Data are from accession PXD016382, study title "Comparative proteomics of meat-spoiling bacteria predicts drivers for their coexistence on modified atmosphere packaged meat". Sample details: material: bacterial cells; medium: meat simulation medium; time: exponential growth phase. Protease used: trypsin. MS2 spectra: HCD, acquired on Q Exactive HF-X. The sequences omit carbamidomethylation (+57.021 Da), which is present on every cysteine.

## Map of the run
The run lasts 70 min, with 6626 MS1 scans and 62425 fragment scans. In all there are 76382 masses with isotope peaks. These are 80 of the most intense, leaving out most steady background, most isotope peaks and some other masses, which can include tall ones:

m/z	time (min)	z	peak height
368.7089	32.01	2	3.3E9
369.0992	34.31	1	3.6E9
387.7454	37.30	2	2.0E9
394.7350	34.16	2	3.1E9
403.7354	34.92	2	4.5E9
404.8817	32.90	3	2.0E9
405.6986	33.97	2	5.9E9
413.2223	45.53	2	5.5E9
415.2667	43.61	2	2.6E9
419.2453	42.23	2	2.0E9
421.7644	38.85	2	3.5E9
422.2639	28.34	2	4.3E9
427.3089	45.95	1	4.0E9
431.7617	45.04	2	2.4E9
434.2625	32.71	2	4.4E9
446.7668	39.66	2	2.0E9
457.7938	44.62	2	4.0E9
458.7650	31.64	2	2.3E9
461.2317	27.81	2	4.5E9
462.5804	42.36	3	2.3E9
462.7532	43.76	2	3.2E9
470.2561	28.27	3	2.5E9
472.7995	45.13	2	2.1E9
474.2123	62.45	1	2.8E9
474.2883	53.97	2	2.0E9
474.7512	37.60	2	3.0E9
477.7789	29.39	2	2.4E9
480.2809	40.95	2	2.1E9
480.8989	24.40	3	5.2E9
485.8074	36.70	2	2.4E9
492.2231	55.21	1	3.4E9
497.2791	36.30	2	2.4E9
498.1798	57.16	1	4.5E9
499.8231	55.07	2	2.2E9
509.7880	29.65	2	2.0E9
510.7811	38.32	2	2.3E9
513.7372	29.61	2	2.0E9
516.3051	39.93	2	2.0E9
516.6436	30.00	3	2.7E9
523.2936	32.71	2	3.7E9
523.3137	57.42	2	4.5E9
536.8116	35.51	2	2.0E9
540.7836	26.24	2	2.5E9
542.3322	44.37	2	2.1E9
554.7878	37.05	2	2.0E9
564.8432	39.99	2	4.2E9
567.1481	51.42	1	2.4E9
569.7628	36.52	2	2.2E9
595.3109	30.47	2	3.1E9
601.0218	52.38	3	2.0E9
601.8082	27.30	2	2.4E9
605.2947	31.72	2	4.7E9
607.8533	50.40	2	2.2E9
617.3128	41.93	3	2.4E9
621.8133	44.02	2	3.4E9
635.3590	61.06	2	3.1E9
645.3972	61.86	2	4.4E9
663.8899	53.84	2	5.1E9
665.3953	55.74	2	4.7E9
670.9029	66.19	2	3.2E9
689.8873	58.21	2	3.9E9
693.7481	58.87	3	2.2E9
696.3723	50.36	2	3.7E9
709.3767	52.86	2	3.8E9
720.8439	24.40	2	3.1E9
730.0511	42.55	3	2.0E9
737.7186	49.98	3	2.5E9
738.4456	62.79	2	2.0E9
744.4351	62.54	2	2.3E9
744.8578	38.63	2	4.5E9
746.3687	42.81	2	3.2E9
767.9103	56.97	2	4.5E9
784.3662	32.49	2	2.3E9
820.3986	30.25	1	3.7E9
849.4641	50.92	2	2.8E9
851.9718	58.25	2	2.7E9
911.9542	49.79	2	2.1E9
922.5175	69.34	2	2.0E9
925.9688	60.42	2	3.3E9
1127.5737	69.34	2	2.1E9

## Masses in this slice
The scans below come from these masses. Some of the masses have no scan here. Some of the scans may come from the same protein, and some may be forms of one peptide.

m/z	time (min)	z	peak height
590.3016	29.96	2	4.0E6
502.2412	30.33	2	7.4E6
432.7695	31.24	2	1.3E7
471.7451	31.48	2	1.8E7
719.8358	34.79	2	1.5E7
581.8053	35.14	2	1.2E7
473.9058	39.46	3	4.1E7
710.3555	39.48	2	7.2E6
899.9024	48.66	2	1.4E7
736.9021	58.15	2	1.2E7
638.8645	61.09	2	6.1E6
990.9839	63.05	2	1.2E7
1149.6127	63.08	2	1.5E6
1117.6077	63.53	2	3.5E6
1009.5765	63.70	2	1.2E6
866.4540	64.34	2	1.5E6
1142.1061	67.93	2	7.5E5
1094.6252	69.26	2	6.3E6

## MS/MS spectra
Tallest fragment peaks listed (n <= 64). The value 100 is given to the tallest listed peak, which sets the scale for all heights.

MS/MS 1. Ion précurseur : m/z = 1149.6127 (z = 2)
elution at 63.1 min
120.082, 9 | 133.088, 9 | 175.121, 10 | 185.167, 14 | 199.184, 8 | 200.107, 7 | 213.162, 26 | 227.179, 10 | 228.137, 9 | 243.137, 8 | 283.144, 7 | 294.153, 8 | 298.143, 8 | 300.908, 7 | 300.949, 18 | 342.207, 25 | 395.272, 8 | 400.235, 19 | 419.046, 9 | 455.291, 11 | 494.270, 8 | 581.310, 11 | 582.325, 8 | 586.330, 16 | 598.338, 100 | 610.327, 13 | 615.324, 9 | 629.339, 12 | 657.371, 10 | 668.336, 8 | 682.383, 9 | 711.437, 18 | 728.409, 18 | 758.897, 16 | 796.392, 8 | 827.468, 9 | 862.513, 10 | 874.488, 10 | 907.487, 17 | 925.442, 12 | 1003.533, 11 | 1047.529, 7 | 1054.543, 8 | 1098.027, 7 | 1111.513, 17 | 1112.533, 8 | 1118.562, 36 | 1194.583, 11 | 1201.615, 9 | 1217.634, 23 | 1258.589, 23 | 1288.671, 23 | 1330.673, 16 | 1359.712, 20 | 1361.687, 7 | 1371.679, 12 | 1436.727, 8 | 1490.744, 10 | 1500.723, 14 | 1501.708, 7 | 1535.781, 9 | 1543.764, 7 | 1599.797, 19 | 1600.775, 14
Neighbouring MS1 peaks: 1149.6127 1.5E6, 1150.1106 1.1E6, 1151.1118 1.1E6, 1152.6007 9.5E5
Sequences that fit:
1. LLTNSAVVEIFWEQSSSIM[Oxidation]K | high, 90%
From: DUF2187 domain-containing protein (RAK27_06160, A0AAW9K4Q1)
Fragment ions:
| m/z | ion |
|---|---|
| 294.153 | y2 |
| 494.270 | y4 |
| 581.310 | y5 |
| 668.336 | y6 |
| 796.392 | y7 |
| 925.442 | y8 |
| 1111.513 | y9 |
| 1258.589 | y10 |
| 1371.679 | y11 |
| 1500.723 | y12 |
| 1599.797 | y13 |
| 227.179 | b2 |
| 1047.529 | y9-CH4SO |
| 1436.727 | y12-CH4SO |
| 582.325 | b6-H2O |
| 682.383 | b7-NH3 |
| 199.184 | a2 |
| 120.082 | imm F |

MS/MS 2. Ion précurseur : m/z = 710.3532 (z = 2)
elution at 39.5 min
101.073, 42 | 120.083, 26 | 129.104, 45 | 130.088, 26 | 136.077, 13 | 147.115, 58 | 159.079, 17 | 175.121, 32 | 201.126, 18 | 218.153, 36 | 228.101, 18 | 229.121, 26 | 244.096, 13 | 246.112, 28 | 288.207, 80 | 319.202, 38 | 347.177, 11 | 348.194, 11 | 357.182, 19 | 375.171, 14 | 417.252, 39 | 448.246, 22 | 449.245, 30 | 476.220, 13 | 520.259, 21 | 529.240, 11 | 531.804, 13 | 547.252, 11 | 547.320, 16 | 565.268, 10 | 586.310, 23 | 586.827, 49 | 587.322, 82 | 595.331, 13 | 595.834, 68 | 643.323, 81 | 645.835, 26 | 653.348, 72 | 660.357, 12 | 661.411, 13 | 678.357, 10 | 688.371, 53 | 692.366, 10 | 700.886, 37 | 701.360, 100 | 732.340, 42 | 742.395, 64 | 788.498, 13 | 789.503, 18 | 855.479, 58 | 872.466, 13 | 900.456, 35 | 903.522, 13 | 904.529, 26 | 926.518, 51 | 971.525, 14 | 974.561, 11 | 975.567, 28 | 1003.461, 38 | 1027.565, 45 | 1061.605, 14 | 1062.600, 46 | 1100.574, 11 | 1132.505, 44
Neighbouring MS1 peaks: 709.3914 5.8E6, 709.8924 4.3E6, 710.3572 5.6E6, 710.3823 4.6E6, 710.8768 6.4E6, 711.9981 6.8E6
Sequences that fit:
1. ESFRPDVGDEIR | high, 90%
From: DUF2187 domain-containing protein (RAK27_06160, A0AAW9K4Q1)
Fragment ions:
| m/z | ion |
|---|---|
| 175.121 | y1 |
| 288.207 | y2 |
| 417.252 | y3 |
| 688.371 | y6 |
| 900.456 | y8 |
| 645.835 | y11++ |
| 520.259 | b4 |
| 732.340 | b6 |
| 1003.461 | b9 |
| 1132.505 | b10 |
| 120.083 | imm F |
Likely interfering peptide: TGSFTALVGHTGSGK, charge 2, m/z 710.38; its peaks: y1 147.115, b2 159.079, b3 246.112, y4 348.194, y5 449.245, b6 565.268, y7 643.323, b7 678.357, y8 742.395, y9 855.479, y10 926.518, y11 1027.565

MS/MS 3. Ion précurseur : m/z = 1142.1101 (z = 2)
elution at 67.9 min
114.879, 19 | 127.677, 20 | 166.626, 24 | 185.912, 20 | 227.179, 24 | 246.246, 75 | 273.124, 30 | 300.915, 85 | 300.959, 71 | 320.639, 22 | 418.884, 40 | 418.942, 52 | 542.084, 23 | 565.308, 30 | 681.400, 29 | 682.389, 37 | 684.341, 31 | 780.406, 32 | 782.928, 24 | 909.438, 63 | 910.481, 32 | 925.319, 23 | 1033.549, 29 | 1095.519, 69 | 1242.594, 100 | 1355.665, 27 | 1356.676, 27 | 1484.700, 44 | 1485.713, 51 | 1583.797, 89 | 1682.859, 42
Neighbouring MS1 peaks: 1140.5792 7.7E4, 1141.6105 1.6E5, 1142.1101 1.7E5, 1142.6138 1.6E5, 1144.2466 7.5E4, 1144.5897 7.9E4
Sequences that fit:
1. LLTNSAVVEIFWEQSSSIMK isolated at M+1 | very high, 99%
From: DUF2187 domain-containing protein (RAK27_06160, A0AAW9K4Q1)
Fragment ions:
| m/z | ion |
|---|---|
| 565.308 | y5 |
| 780.406 | y7 |
| 909.438 | y8 |
| 1095.519 | y9 |
| 1242.594 | y10 |
| 1355.665 | y11 |
| 1484.700 | y12 |
| 1583.797 | y13 |
| 1682.859 | y14 |
| 227.179 | b2 |
| 681.400 | b7-H2O |
| 682.389 | b7-NH3 |
| 910.481 | b9-NH3 |
| 273.124 | int NSA |
| 1356.676 | y11 isotope |
| 1485.713 | y12 isotope |

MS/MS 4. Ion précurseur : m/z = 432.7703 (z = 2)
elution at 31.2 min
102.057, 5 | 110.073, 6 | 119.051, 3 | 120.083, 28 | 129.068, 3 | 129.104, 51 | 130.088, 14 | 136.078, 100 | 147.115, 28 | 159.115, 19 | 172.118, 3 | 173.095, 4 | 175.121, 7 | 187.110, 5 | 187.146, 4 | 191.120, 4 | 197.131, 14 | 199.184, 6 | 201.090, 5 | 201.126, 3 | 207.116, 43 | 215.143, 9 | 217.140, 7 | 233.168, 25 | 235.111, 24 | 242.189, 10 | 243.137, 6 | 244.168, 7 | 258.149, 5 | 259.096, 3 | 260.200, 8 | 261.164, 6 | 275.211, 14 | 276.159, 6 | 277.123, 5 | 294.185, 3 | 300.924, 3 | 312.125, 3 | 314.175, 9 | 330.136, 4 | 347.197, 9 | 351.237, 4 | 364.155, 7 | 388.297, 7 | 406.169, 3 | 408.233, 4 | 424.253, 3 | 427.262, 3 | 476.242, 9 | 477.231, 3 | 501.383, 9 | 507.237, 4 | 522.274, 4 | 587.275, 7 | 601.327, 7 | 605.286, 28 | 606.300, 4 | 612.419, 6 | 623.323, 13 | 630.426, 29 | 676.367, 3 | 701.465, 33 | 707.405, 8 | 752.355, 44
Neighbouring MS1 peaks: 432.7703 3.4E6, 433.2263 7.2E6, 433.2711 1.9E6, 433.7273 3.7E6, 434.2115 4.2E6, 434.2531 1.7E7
Sequences that fit:
1. YAELLKK | very high, 99%
From: Putative pre-16S rRNA nuclease (ruvX, A0AAW9K9L0)
Fragment ions:
| m/z | ion |
|---|---|
| 147.115 | y1 |
| 275.211 | y2 |
| 388.297 | y3 |
| 501.383 | y4 |
| 630.426 | y5 |
| 701.465 | y6 |
| 351.237 | y6++ |
| 235.111 | b2 |
| 364.155 | b3 |
| 129.104 | y1-H2O |
| 130.088 | y1-NH3 |
| 612.419 | y5-H2O |
| 207.116 | a2 |
| 424.253 | precursor-NH3++ |
| 173.095 | int AE-CO |
| 201.090 | int AE |
| 215.143 | int EL-CO |
| 242.189 | int LK |
| 243.137 | int EL |
| 314.175 | int AEL |
| 427.262 | int AELL |
| 102.057 | imm E |
| 136.078 | imm Y |
Likely interfering peptide: IFEEAEK, charge 2, m/z 433.23; its peaks: b2 261.164, y2 276.159, y3 347.197, y4 476.242, y5 605.286, y6 752.355

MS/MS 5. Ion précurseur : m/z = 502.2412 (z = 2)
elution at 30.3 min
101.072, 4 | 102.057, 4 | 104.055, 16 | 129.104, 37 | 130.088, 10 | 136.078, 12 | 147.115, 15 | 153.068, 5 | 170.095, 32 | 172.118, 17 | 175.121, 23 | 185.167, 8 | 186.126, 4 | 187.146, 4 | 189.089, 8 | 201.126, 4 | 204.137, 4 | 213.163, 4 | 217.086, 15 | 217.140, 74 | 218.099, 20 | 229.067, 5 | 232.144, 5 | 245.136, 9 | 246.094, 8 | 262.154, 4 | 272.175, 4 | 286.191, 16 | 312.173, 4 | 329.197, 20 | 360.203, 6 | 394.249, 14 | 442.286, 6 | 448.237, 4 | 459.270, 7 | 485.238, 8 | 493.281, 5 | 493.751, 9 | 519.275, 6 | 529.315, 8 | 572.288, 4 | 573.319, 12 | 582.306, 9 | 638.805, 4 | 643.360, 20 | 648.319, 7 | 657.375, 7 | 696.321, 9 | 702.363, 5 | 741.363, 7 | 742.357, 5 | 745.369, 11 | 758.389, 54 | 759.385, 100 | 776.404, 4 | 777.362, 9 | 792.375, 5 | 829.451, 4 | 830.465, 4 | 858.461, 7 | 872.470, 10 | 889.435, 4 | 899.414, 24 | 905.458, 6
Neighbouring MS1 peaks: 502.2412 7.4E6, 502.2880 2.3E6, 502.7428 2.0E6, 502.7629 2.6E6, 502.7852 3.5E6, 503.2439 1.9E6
Sequences that fit:
1. NMDNSIGPR | very high, 99%
From: Putative pre-16S rRNA nuclease (ruvX, A0AAW9K9L0)
Fragment ions:
| m/z | ion |
|---|---|
| 175.121 | y1 |
| 272.175 | y2 |
| 329.197 | y3 |
| 442.286 | y4 |
| 529.315 | y5 |
| 643.360 | y6 |
| 758.389 | y7 |
| 889.435 | y8 |
| 246.094 | b2 |
| 312.173 | y3-NH3 |
| 741.363 | y7-NH3 |
| 229.067 | b2-NH3 |
| 218.099 | a2 |
| 104.055 | imm M |
Likely interfering peptide: MIGENVQGR, charge 2, m/z 502.26; its peaks: y2 232.144, b2 245.136, y3 360.203, y4 459.270, y5 573.319, y6 702.363, y7 759.385, y8 872.470

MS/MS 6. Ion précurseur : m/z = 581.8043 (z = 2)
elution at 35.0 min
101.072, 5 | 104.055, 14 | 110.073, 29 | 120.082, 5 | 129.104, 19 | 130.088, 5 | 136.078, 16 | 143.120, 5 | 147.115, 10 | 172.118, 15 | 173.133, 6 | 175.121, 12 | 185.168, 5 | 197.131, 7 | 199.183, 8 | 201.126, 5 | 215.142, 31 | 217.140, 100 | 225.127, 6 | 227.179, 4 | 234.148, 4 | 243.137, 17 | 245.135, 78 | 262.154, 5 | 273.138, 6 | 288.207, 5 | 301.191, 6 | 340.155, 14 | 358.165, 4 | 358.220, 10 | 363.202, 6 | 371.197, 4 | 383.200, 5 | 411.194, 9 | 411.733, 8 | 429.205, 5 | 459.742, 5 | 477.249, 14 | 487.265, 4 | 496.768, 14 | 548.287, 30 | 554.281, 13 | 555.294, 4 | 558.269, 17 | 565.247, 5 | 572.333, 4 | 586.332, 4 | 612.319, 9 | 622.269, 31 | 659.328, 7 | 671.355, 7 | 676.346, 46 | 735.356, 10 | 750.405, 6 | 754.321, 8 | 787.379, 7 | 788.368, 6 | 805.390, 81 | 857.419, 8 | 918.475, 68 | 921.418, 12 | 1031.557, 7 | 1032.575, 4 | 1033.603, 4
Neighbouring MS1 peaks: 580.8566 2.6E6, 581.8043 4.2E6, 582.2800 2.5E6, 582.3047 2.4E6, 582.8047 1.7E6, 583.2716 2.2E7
Sequences that fit:
1. MLIEQANTSR | very high, 99%
From: Putative pre-16S rRNA nuclease (ruvX, A0AAW9K9L0)
Fragment ions:
| m/z | ion |
|---|---|
| 175.121 | y1 |
| 262.154 | y2 |
| 363.202 | y3 |
| 477.249 | y4 |
| 548.287 | y5 |
| 676.346 | y6 |
| 805.390 | y7 |
| 918.475 | y8 |
| 459.742 | y8++ |
| 1031.557 | y9 |
| 245.135 | b2 |
| 358.220 | b3 |
| 487.265 | b4 |
| 787.379 | y7-H2O |
| 788.368 | y7-NH3 |
| 217.140 | a2 |
| 199.183 | int LI-CO |
| 227.179 | int LI |
| 371.197 | int IEQ |
| 101.072 | imm Q |
| 104.055 | imm M |
Likely interfering peptide: EIDALGGEM[Oxidation]GR, charge 2, m/z 582.28; its peaks: b2 243.137, b3 358.165, b4 429.205, y5 565.247, y6 622.269, y7 735.356, y9 921.418

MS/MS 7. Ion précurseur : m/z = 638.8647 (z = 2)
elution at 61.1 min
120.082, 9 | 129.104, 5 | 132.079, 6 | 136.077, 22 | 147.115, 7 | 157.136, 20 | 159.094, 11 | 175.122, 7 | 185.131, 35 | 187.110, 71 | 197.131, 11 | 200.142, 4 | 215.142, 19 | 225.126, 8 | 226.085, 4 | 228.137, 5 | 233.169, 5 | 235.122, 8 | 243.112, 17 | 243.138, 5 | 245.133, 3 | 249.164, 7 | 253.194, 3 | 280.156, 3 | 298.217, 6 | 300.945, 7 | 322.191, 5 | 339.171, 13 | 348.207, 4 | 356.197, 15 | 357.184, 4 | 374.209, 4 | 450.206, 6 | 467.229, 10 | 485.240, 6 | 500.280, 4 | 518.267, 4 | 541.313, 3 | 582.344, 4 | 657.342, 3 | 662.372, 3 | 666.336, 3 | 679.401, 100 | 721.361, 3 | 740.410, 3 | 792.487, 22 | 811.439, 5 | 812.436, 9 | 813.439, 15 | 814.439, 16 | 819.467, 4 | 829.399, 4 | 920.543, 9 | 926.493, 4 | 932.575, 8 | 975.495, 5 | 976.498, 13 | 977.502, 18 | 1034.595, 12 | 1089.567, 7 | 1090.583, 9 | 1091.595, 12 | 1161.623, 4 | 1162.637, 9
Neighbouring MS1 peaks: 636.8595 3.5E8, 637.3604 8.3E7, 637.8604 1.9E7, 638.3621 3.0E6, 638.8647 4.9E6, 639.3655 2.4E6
Sequences that fit:
1. ELNQLPFLFR | very high, 99%
From: DUF2334 domain-containing protein (RAK27_11125, A0AAW9K739)
Fragment ions:
| m/z | ion |
|---|---|
| 175.122 | y1 |
| 322.191 | y2 |
| 582.344 | y4 |
| 679.401 | y5 |
| 792.487 | y6 |
| 920.543 | y7 |
| 1034.595 | y8 |
| 243.138 | b2 |
| 357.184 | b3 |
| 485.240 | b4 |
| 662.372 | y5-NH3 |
| 225.126 | b2-H2O |
| 339.171 | b3-H2O |
| 467.229 | b4-H2O |
| 215.142 | a2 |
| 356.197 | int LNQ |
| 120.082 | imm F |

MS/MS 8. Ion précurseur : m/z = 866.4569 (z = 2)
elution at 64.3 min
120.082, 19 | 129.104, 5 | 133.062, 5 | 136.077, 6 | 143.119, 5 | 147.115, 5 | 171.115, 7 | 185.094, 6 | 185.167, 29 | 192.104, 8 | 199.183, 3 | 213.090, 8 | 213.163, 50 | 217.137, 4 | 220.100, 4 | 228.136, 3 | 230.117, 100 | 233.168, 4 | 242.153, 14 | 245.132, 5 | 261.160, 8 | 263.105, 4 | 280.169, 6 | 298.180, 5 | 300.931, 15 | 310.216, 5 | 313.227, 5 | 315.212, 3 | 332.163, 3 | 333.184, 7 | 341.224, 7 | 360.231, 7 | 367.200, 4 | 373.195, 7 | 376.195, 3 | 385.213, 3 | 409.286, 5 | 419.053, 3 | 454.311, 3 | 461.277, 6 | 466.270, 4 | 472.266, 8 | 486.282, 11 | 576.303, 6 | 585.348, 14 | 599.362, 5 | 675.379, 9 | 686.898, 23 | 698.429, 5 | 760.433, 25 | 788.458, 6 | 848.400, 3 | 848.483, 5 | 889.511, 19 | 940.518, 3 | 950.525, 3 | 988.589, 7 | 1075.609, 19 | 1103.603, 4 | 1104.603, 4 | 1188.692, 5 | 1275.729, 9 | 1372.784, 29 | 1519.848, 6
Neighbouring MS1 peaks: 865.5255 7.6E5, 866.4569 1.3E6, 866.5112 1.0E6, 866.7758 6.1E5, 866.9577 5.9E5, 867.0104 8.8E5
Sequences that fit:
1. VAAVMILQNYLDGNPN | very high, 99%
From: Putative pre-16S rRNA nuclease (ruvX, A0AAW9K9L0)
Fragment ions:
| m/z | ion |
|---|---|
| 133.062 | y1 |
| 230.117 | y2 |
| 171.115 | b2 |
| 242.153 | b3 |
| 341.224 | b4 |
| 472.266 | b5 |
| 585.348 | b6 |
| 698.429 | b7 |
| 1103.603 | b10 |
| 213.090 | y2-NH3 |
| 143.119 | a2 |
| 313.227 | a4 |
| 373.195 | int AAVM |
| 486.282 | int MILQ |
| 136.077 | imm Y |
| 1104.603 | b10 isotope |
Likely interfering peptide: IVFPSLSVTIVDSLNK, charge 2, m/z 866.51; its peaks: y1 147.115, b2 213.163, y2 261.160, b3 360.231, y4 461.277, y5 576.303, y6 675.379, y7 788.458, y8 889.511, y10 1075.609, y11 1188.692, y12 1275.729, y13 1372.784, y14 1519.848

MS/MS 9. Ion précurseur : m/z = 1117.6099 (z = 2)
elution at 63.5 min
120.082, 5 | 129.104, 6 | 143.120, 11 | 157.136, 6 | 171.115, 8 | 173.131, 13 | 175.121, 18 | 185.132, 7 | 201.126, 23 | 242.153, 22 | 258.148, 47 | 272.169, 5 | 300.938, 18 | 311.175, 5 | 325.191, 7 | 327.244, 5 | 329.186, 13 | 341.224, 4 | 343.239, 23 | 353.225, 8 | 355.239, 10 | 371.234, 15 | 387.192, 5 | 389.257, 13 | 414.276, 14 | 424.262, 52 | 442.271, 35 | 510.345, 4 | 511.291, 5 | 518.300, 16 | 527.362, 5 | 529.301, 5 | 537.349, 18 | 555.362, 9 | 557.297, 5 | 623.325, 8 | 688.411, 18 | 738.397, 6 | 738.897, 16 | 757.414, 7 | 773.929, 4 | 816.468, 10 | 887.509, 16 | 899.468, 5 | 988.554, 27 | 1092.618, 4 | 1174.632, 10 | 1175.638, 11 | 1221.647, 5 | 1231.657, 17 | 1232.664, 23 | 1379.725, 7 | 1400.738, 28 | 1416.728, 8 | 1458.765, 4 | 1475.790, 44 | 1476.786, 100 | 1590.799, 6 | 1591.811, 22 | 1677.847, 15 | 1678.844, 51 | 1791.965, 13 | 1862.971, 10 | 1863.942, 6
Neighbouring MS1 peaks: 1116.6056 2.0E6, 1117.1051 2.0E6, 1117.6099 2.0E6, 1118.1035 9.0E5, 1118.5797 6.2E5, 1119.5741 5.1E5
Sequences that fit:
1. TVGIAISDPFGWTAQGIETIR isolated at M+2 | very high, 99%
From: Putative pre-16S rRNA nuclease (ruvX, A0AAW9K9L0)
Fragment ions:
| m/z | ion |
|---|---|
| 175.121 | y1 |
| 389.257 | y3 |
| 518.300 | y4 |
| 688.411 | y6 |
| 816.468 | y7 |
| 887.509 | y8 |
| 988.554 | y9 |
| 1174.632 | y10 |
| 1231.657 | y11 |
| 1475.790 | y13 |
| 738.397 | y13++ |
| 1590.799 | y14 |
| 1677.847 | y15 |
| 201.126 | b2 |
| 258.148 | b3 |
| 371.234 | b4 |
| 442.271 | b5 |
| 555.362 | b6 |
| 757.414 | b8 |
| 1416.728 | b14 |
| 1458.765 | y13-NH3 |
| 353.225 | b4-H2O |
| 424.262 | b5-H2O |
| 537.349 | b6-H2O |
| 173.131 | a2 |
| 343.239 | a4 |
| 414.276 | a5 |
| 527.362 | a6 |
| 143.120 | int GI-CO |
| 157.136 | int IA-CO |
| 171.115 | int GI |
| 185.132 | int IA |
| 242.153 | int GIA |
| 341.224 | int VGIA |
| 355.239 | int GIAI |
| 387.192 | int AISD |
| 120.082 | imm F |
| 738.897 | y13++ isotope |
| 1175.638 | y10 isotope |
| 1232.664 | y11 isotope |
| 1476.786 | y13 isotope |
| 1591.811 | y14 isotope |
| 1678.844 | y15 isotope |

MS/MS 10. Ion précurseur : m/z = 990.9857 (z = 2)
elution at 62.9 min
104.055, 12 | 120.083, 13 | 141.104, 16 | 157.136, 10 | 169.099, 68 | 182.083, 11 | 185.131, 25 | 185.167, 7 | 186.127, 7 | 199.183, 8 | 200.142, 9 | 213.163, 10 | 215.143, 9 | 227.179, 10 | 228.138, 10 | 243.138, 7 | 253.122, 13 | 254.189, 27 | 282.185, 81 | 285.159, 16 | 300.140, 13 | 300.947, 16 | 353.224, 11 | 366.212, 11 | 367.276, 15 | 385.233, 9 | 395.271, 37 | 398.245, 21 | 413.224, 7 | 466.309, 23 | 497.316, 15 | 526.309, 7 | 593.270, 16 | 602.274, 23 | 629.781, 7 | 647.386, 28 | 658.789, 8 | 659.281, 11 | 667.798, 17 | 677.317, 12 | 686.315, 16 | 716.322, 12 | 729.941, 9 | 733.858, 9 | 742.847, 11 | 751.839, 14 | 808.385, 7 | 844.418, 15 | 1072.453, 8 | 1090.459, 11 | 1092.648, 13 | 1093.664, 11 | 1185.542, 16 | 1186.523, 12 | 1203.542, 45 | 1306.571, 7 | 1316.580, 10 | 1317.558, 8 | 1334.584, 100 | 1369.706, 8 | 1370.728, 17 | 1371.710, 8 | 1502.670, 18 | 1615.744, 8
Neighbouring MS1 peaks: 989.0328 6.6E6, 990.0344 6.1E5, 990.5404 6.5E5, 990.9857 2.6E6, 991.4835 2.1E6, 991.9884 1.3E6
Sequences that fit: no confident match

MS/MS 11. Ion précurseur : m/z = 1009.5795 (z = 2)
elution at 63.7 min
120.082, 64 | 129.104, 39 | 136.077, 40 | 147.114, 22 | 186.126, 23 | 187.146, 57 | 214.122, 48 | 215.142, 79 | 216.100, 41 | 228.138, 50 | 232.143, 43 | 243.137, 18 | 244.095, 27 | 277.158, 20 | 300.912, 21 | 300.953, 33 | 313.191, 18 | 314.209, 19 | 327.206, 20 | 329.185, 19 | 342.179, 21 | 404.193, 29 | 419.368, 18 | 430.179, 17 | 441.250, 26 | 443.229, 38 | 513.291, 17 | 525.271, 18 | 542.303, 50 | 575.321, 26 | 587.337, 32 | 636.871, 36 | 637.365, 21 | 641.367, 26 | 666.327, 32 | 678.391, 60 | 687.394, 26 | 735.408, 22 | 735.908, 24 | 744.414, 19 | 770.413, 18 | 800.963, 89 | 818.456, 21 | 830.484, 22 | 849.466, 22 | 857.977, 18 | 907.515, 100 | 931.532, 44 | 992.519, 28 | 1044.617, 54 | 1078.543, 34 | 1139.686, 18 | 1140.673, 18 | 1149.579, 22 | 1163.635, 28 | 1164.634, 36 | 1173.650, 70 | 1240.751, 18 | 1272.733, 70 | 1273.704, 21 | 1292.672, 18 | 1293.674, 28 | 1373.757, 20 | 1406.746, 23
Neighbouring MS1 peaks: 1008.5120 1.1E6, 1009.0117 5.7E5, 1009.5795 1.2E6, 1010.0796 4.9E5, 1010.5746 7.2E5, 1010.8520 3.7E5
Sequences that fit:
1. TIVNFKDIIEVTNLNVVS | very high, 99%
From: DUF2187 domain-containing protein (RAK27_06160, A0AAW9K4Q1)
Fragment ions:
| m/z | ion |
|---|---|
| 215.142 | b2 |
| 314.209 | b3 |
| 575.321 | b5 |
| 818.456 | b7 |
| 931.532 | b8 |
| 1044.617 | b9 |
| 1173.650 | b10 |
| 587.337 | b10++ |
| 1272.733 | b11 |
| 636.871 | b11++ |
| 1373.757 | b12 |
| 687.394 | b12++ |
| 744.414 | b13++ |
| 800.963 | b14++ |
| 857.977 | b15++ |
| 907.515 | b16++ |
| 678.391 | b12-H2O++ |
| 735.408 | b13-H2O++ |
| 735.908 | b13-NH3++ |
| 849.466 | b15-NH3++ |
| 187.146 | a2 |
| 186.126 | int VN-CO |
| 214.122 | int VN |
| 216.100 | int TN |
| 228.138 | int NL |
| 243.137 | int IE |
| 313.191 | int NVV |
| 327.206 | int IVN |
| 329.185 | int TNL |
| 342.179 | int NLN |
| 441.250 | int NLNV |
| 443.229 | int TNLN |
| 120.082 | imm F |

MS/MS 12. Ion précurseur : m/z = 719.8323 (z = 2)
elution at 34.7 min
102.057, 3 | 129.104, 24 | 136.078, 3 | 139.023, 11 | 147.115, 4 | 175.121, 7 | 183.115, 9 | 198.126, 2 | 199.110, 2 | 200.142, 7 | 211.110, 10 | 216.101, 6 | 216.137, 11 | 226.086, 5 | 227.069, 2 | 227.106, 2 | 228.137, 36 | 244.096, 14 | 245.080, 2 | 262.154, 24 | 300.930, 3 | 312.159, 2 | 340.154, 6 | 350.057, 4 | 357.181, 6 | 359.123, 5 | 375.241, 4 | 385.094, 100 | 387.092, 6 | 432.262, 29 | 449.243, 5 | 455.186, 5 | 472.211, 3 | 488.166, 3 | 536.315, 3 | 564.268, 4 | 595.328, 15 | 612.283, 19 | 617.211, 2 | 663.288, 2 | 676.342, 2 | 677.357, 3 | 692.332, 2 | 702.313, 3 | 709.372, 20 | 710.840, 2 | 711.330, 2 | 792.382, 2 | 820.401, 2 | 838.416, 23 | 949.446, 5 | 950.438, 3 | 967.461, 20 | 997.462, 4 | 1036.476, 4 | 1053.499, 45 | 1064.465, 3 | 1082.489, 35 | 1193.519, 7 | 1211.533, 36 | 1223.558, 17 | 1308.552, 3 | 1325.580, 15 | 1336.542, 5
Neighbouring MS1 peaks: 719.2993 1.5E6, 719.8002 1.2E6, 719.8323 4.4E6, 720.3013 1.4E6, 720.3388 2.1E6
Sequences that fit:
1. INEDEENYGISR | high, 90%
From: Putative pre-16S rRNA nuclease (ruvX, A0AAW9K9L0)
Fragment ions:
| m/z | ion |
|---|---|
| 175.121 | y1 |
| 262.154 | y2 |
| 375.241 | y3 |
| 432.262 | y4 |
| 595.328 | y5 |
| 709.372 | y6 |
| 838.416 | y7 |
| 967.461 | y8 |
| 1082.489 | y9 |
| 1211.533 | y10 |
| 1325.580 | y11 |
| 663.288 | y11++ |
| 228.137 | b2 |
| 357.181 | b3 |
| 472.211 | b4 |
| 820.401 | y7-H2O |
| 949.446 | y8-H2O |
| 950.438 | y8-NH3 |
| 1193.519 | y10-H2O |
| 1308.552 | y11-NH3 |
| 211.110 | b2-NH3 |
| 340.154 | b3-NH3 |
| 455.186 | b4-NH3 |
| 200.142 | a2 |
| 216.101 | int NE-CO |
| 226.086 | int NE-H2O |
| 227.069 | int ED-H2O |
| 244.096 | int NE |
| 245.080 | int ED |
| 359.123 | int NED |
| 488.166 | int NEDE |
| 102.057 | imm E |
| 136.078 | imm Y |

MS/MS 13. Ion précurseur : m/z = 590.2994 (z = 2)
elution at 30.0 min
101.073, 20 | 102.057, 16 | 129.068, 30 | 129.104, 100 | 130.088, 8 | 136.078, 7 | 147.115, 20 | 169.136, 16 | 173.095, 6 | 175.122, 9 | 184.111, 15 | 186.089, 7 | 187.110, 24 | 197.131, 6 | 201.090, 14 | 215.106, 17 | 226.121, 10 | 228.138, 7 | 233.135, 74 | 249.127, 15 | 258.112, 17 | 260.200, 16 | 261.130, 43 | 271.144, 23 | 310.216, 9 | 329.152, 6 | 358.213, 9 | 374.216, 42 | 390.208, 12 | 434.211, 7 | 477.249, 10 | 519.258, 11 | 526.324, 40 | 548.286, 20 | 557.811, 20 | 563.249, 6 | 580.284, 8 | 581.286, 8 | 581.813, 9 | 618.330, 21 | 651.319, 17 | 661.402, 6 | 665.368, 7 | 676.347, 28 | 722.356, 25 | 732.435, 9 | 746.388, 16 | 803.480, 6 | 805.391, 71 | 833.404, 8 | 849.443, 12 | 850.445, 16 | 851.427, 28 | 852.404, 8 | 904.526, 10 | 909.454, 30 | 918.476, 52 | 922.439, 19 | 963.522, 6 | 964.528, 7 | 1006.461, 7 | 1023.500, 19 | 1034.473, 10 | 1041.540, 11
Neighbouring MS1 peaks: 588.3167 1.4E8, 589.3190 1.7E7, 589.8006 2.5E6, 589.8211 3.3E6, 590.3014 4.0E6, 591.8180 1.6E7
Sequences that fit:
1. M[Oxidation]LIEQANTSR isolated at M+1 | high, 90%
From: Putative pre-16S rRNA nuclease (ruvX, A0AAW9K9L0)
Fragment ions:
| m/z | ion |
|---|---|
| 175.122 | y1 |
| 477.249 | y4 |
| 548.286 | y5 |
| 676.347 | y6 |
| 805.391 | y7 |
| 918.476 | y8 |
| 261.130 | b2 |
| 374.216 | b3 |
| 197.131 | b2-CH4SO |
| 310.216 | b3-CH4SO |
| 233.135 | a2 |
| 581.286 | precursor-NH3++ |
| 329.152 | int EQA |
| 101.073 | imm Q |
| 102.057 | imm E |

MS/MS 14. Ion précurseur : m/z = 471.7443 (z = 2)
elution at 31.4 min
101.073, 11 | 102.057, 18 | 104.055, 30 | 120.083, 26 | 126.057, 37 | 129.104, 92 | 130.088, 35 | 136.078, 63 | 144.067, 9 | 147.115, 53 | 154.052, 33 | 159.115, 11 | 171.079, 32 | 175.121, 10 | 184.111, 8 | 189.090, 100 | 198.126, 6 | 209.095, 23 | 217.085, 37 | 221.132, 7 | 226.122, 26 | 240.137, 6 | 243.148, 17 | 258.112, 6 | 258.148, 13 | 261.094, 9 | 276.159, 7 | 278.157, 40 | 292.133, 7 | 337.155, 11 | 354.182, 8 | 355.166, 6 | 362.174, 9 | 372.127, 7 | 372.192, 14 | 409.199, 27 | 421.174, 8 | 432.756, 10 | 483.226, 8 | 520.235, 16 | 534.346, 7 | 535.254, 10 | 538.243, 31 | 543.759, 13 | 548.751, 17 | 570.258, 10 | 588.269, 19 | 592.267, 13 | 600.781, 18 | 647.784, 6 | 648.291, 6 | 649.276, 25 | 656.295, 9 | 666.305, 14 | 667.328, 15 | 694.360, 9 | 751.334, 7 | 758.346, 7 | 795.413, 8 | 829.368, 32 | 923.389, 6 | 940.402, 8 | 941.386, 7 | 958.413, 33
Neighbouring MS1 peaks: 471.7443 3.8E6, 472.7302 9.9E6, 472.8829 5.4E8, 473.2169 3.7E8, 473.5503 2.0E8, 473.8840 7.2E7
Sequences that fit:
1. FTFRDEK | high, 90%
From: DUF2187 domain-containing protein (RAK27_06160, A0AAW9K4Q1)
Fragment ions:
| m/z | ion |
|---|---|
| 147.115 | y1 |
| 276.159 | y2 |
| 694.360 | y5 |
| 795.413 | y6 |
| 667.328 | b5 |
| 129.104 | y1-H2O |
| 130.088 | y1-NH3 |
| 258.148 | y2-H2O |
| 221.132 | a2 |
| 102.057 | imm E |
| 120.083 | imm F |

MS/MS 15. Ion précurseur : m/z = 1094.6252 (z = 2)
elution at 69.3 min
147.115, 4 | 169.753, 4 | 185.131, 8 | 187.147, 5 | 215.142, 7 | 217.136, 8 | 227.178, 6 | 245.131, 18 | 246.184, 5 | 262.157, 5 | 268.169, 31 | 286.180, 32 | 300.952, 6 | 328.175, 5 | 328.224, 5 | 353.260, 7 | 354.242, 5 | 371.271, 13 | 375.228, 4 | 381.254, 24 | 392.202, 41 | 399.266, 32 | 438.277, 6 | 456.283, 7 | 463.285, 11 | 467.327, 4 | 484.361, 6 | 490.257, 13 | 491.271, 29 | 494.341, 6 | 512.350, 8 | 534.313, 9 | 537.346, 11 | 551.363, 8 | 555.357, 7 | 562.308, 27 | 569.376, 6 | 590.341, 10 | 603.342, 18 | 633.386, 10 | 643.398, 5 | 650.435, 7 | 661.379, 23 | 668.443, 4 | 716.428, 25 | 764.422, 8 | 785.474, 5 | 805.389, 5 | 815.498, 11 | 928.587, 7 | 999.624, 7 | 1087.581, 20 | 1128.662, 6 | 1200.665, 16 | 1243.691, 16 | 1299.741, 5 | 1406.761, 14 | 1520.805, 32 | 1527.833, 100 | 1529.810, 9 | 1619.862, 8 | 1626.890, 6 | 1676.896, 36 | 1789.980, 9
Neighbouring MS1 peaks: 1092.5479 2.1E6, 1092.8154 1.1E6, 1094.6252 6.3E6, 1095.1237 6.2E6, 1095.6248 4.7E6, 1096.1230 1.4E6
Sequences that fit:
1. IATLLGVNYDEALVIIDEVK | very high, 99%
From: DUF2187 domain-containing protein (RAK27_06160, A0AAW9K4Q1)
Fragment ions:
| m/z | ion |
|---|---|
| 147.115 | y1 |
| 246.184 | y2 |
| 375.228 | y3 |
| 490.257 | y4 |
| 603.342 | y5 |
| 716.428 | y6 |
| 815.498 | y7 |
| 928.587 | y8 |
| 999.624 | y9 |
| 1128.662 | y10 |
| 1243.691 | y11 |
| 1406.761 | y12 |
| 1520.805 | y13 |
| 1619.862 | y14 |
| 1676.896 | y15 |
| 1789.980 | y16 |
| 185.131 | b2 |
| 286.180 | b3 |
| 399.266 | b4 |
| 512.350 | b5 |
| 569.376 | b6 |
| 668.443 | b7 |
| 268.169 | b3-H2O |
| 381.254 | b4-H2O |
| 494.341 | b5-H2O |
| 551.363 | b6-H2O |
| 650.435 | b7-H2O |
| 371.271 | a4 |
| 187.147 | int TL-CO |
| 215.142 | int TL |
| 227.178 | int LL |

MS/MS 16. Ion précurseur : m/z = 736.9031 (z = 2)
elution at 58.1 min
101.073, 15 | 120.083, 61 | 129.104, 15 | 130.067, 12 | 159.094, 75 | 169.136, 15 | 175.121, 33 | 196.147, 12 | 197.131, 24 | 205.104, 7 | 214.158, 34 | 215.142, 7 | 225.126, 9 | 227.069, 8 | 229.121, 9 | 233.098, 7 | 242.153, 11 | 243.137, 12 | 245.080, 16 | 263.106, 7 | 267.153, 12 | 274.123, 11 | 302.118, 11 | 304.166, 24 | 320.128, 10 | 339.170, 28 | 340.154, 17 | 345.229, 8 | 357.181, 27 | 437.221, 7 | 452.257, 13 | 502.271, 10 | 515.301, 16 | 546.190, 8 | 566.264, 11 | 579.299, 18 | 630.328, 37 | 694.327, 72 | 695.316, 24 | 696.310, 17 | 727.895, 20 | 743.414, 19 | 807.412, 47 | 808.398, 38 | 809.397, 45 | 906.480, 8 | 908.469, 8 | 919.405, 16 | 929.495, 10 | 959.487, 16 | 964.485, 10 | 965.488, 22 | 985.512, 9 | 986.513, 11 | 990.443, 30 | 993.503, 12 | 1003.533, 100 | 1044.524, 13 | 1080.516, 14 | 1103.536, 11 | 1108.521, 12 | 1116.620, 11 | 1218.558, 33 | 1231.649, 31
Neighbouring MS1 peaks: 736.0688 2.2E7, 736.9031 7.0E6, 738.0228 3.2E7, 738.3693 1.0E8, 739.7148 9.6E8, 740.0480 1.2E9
Sequences that fit:
1. QIDLPVIFQDER | very high, 99%
From: Putative pre-16S rRNA nuclease (ruvX, A0AAW9K9L0)
Fragment ions:
| m/z | ion |
|---|---|
| 175.121 | y1 |
| 304.166 | y2 |
| 694.327 | y5 |
| 807.412 | y6 |
| 906.480 | y7 |
| 1003.533 | y8 |
| 502.271 | y8++ |
| 1116.620 | y9 |
| 1231.649 | y10 |
| 242.153 | b2 |
| 357.181 | b3 |
| 986.513 | y8-NH3 |
| 225.126 | b2-NH3 |
| 339.170 | b3-H2O |
| 340.154 | b3-NH3 |
| 452.257 | b4-H2O |
| 101.073 | a1 |
| 214.158 | a2 |
| 727.895 | precursor-H2O++ |
| 169.136 | int PV-CO |
| 197.131 | int PV |
| 227.069 | int DE-H2O |
| 229.121 | int ID |
| 245.080 | int DE |
| 120.083 | imm F |
Likely interfering peptide: FFVDHSADAIDWLDSM[Oxidation]GIR, charge 3, m/z 737.69; its peaks: y3 345.229, y5 579.299, b8 919.405, b9 990.443, b10 1103.536, y9 1108.521, b11 1218.558

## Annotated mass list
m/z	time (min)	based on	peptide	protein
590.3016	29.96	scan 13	M[Oxidation]LIEQANTSR isolated at M+1	ruvX
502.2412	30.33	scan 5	NMDNSIGPR	ruvX
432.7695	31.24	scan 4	YAELLKK	ruvX
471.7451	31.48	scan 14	FTFRDEK	DUF2187 domain-containing protein (A0AAW9K4Q1)
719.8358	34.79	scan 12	INEDEENYGISR	ruvX
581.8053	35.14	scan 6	MLIEQANTSR	ruvX
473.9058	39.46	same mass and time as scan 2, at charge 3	ESFRPDVGDEIR	DUF2187 domain-containing protein (A0AAW9K4Q1)
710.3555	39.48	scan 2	ESFRPDVGDEIR	DUF2187 domain-containing protein (A0AAW9K4Q1)
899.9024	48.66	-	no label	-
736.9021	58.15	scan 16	QIDLPVIFQDER	ruvX
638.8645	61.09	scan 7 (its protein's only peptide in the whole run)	ELNQLPFLFR	DUF2334 domain-containing protein (A0AAW9K739) (rests on one peptide)
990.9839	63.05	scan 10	no label	-
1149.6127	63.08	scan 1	LLTNSAVVEIFWEQSSSIM[Oxidation]K	DUF2187 domain-containing protein (A0AAW9K4Q1)
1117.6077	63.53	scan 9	TVGIAISDPFGWTAQGIETIR isolated at M+2	ruvX
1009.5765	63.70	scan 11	TIVNFKDIIEVTNLNVVS	DUF2187 domain-containing protein (A0AAW9K4Q1)
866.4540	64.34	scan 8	VAAVMILQNYLDGNPN	ruvX
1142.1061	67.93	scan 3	LLTNSAVVEIFWEQSSSIMK isolated at M+1	DUF2187 domain-containing protein (A0AAW9K4Q1)
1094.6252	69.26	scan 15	IATLLGVNYDEALVIIDEVK	DUF2187 domain-containing protein (A0AAW9K4Q1)

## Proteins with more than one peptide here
- Scans 1, 2, 3, 11, 14 and 15: 5 peptides of DUF2187 domain-containing protein (RAK27_06160, A0AAW9K4Q1). These scans cover residues 26-64, 72-91 and 98-115 of its 115 residues.
- Scans 4, 5, 6, 8, 9, 12, 13 and 16: 7 peptides of Putative pre-16S rRNA nuclease (ruvX, A0AAW9K9L0). These scans cover residues 12-44, 64-72, 79-97, 106-115 and 125-140 of its 140 residues.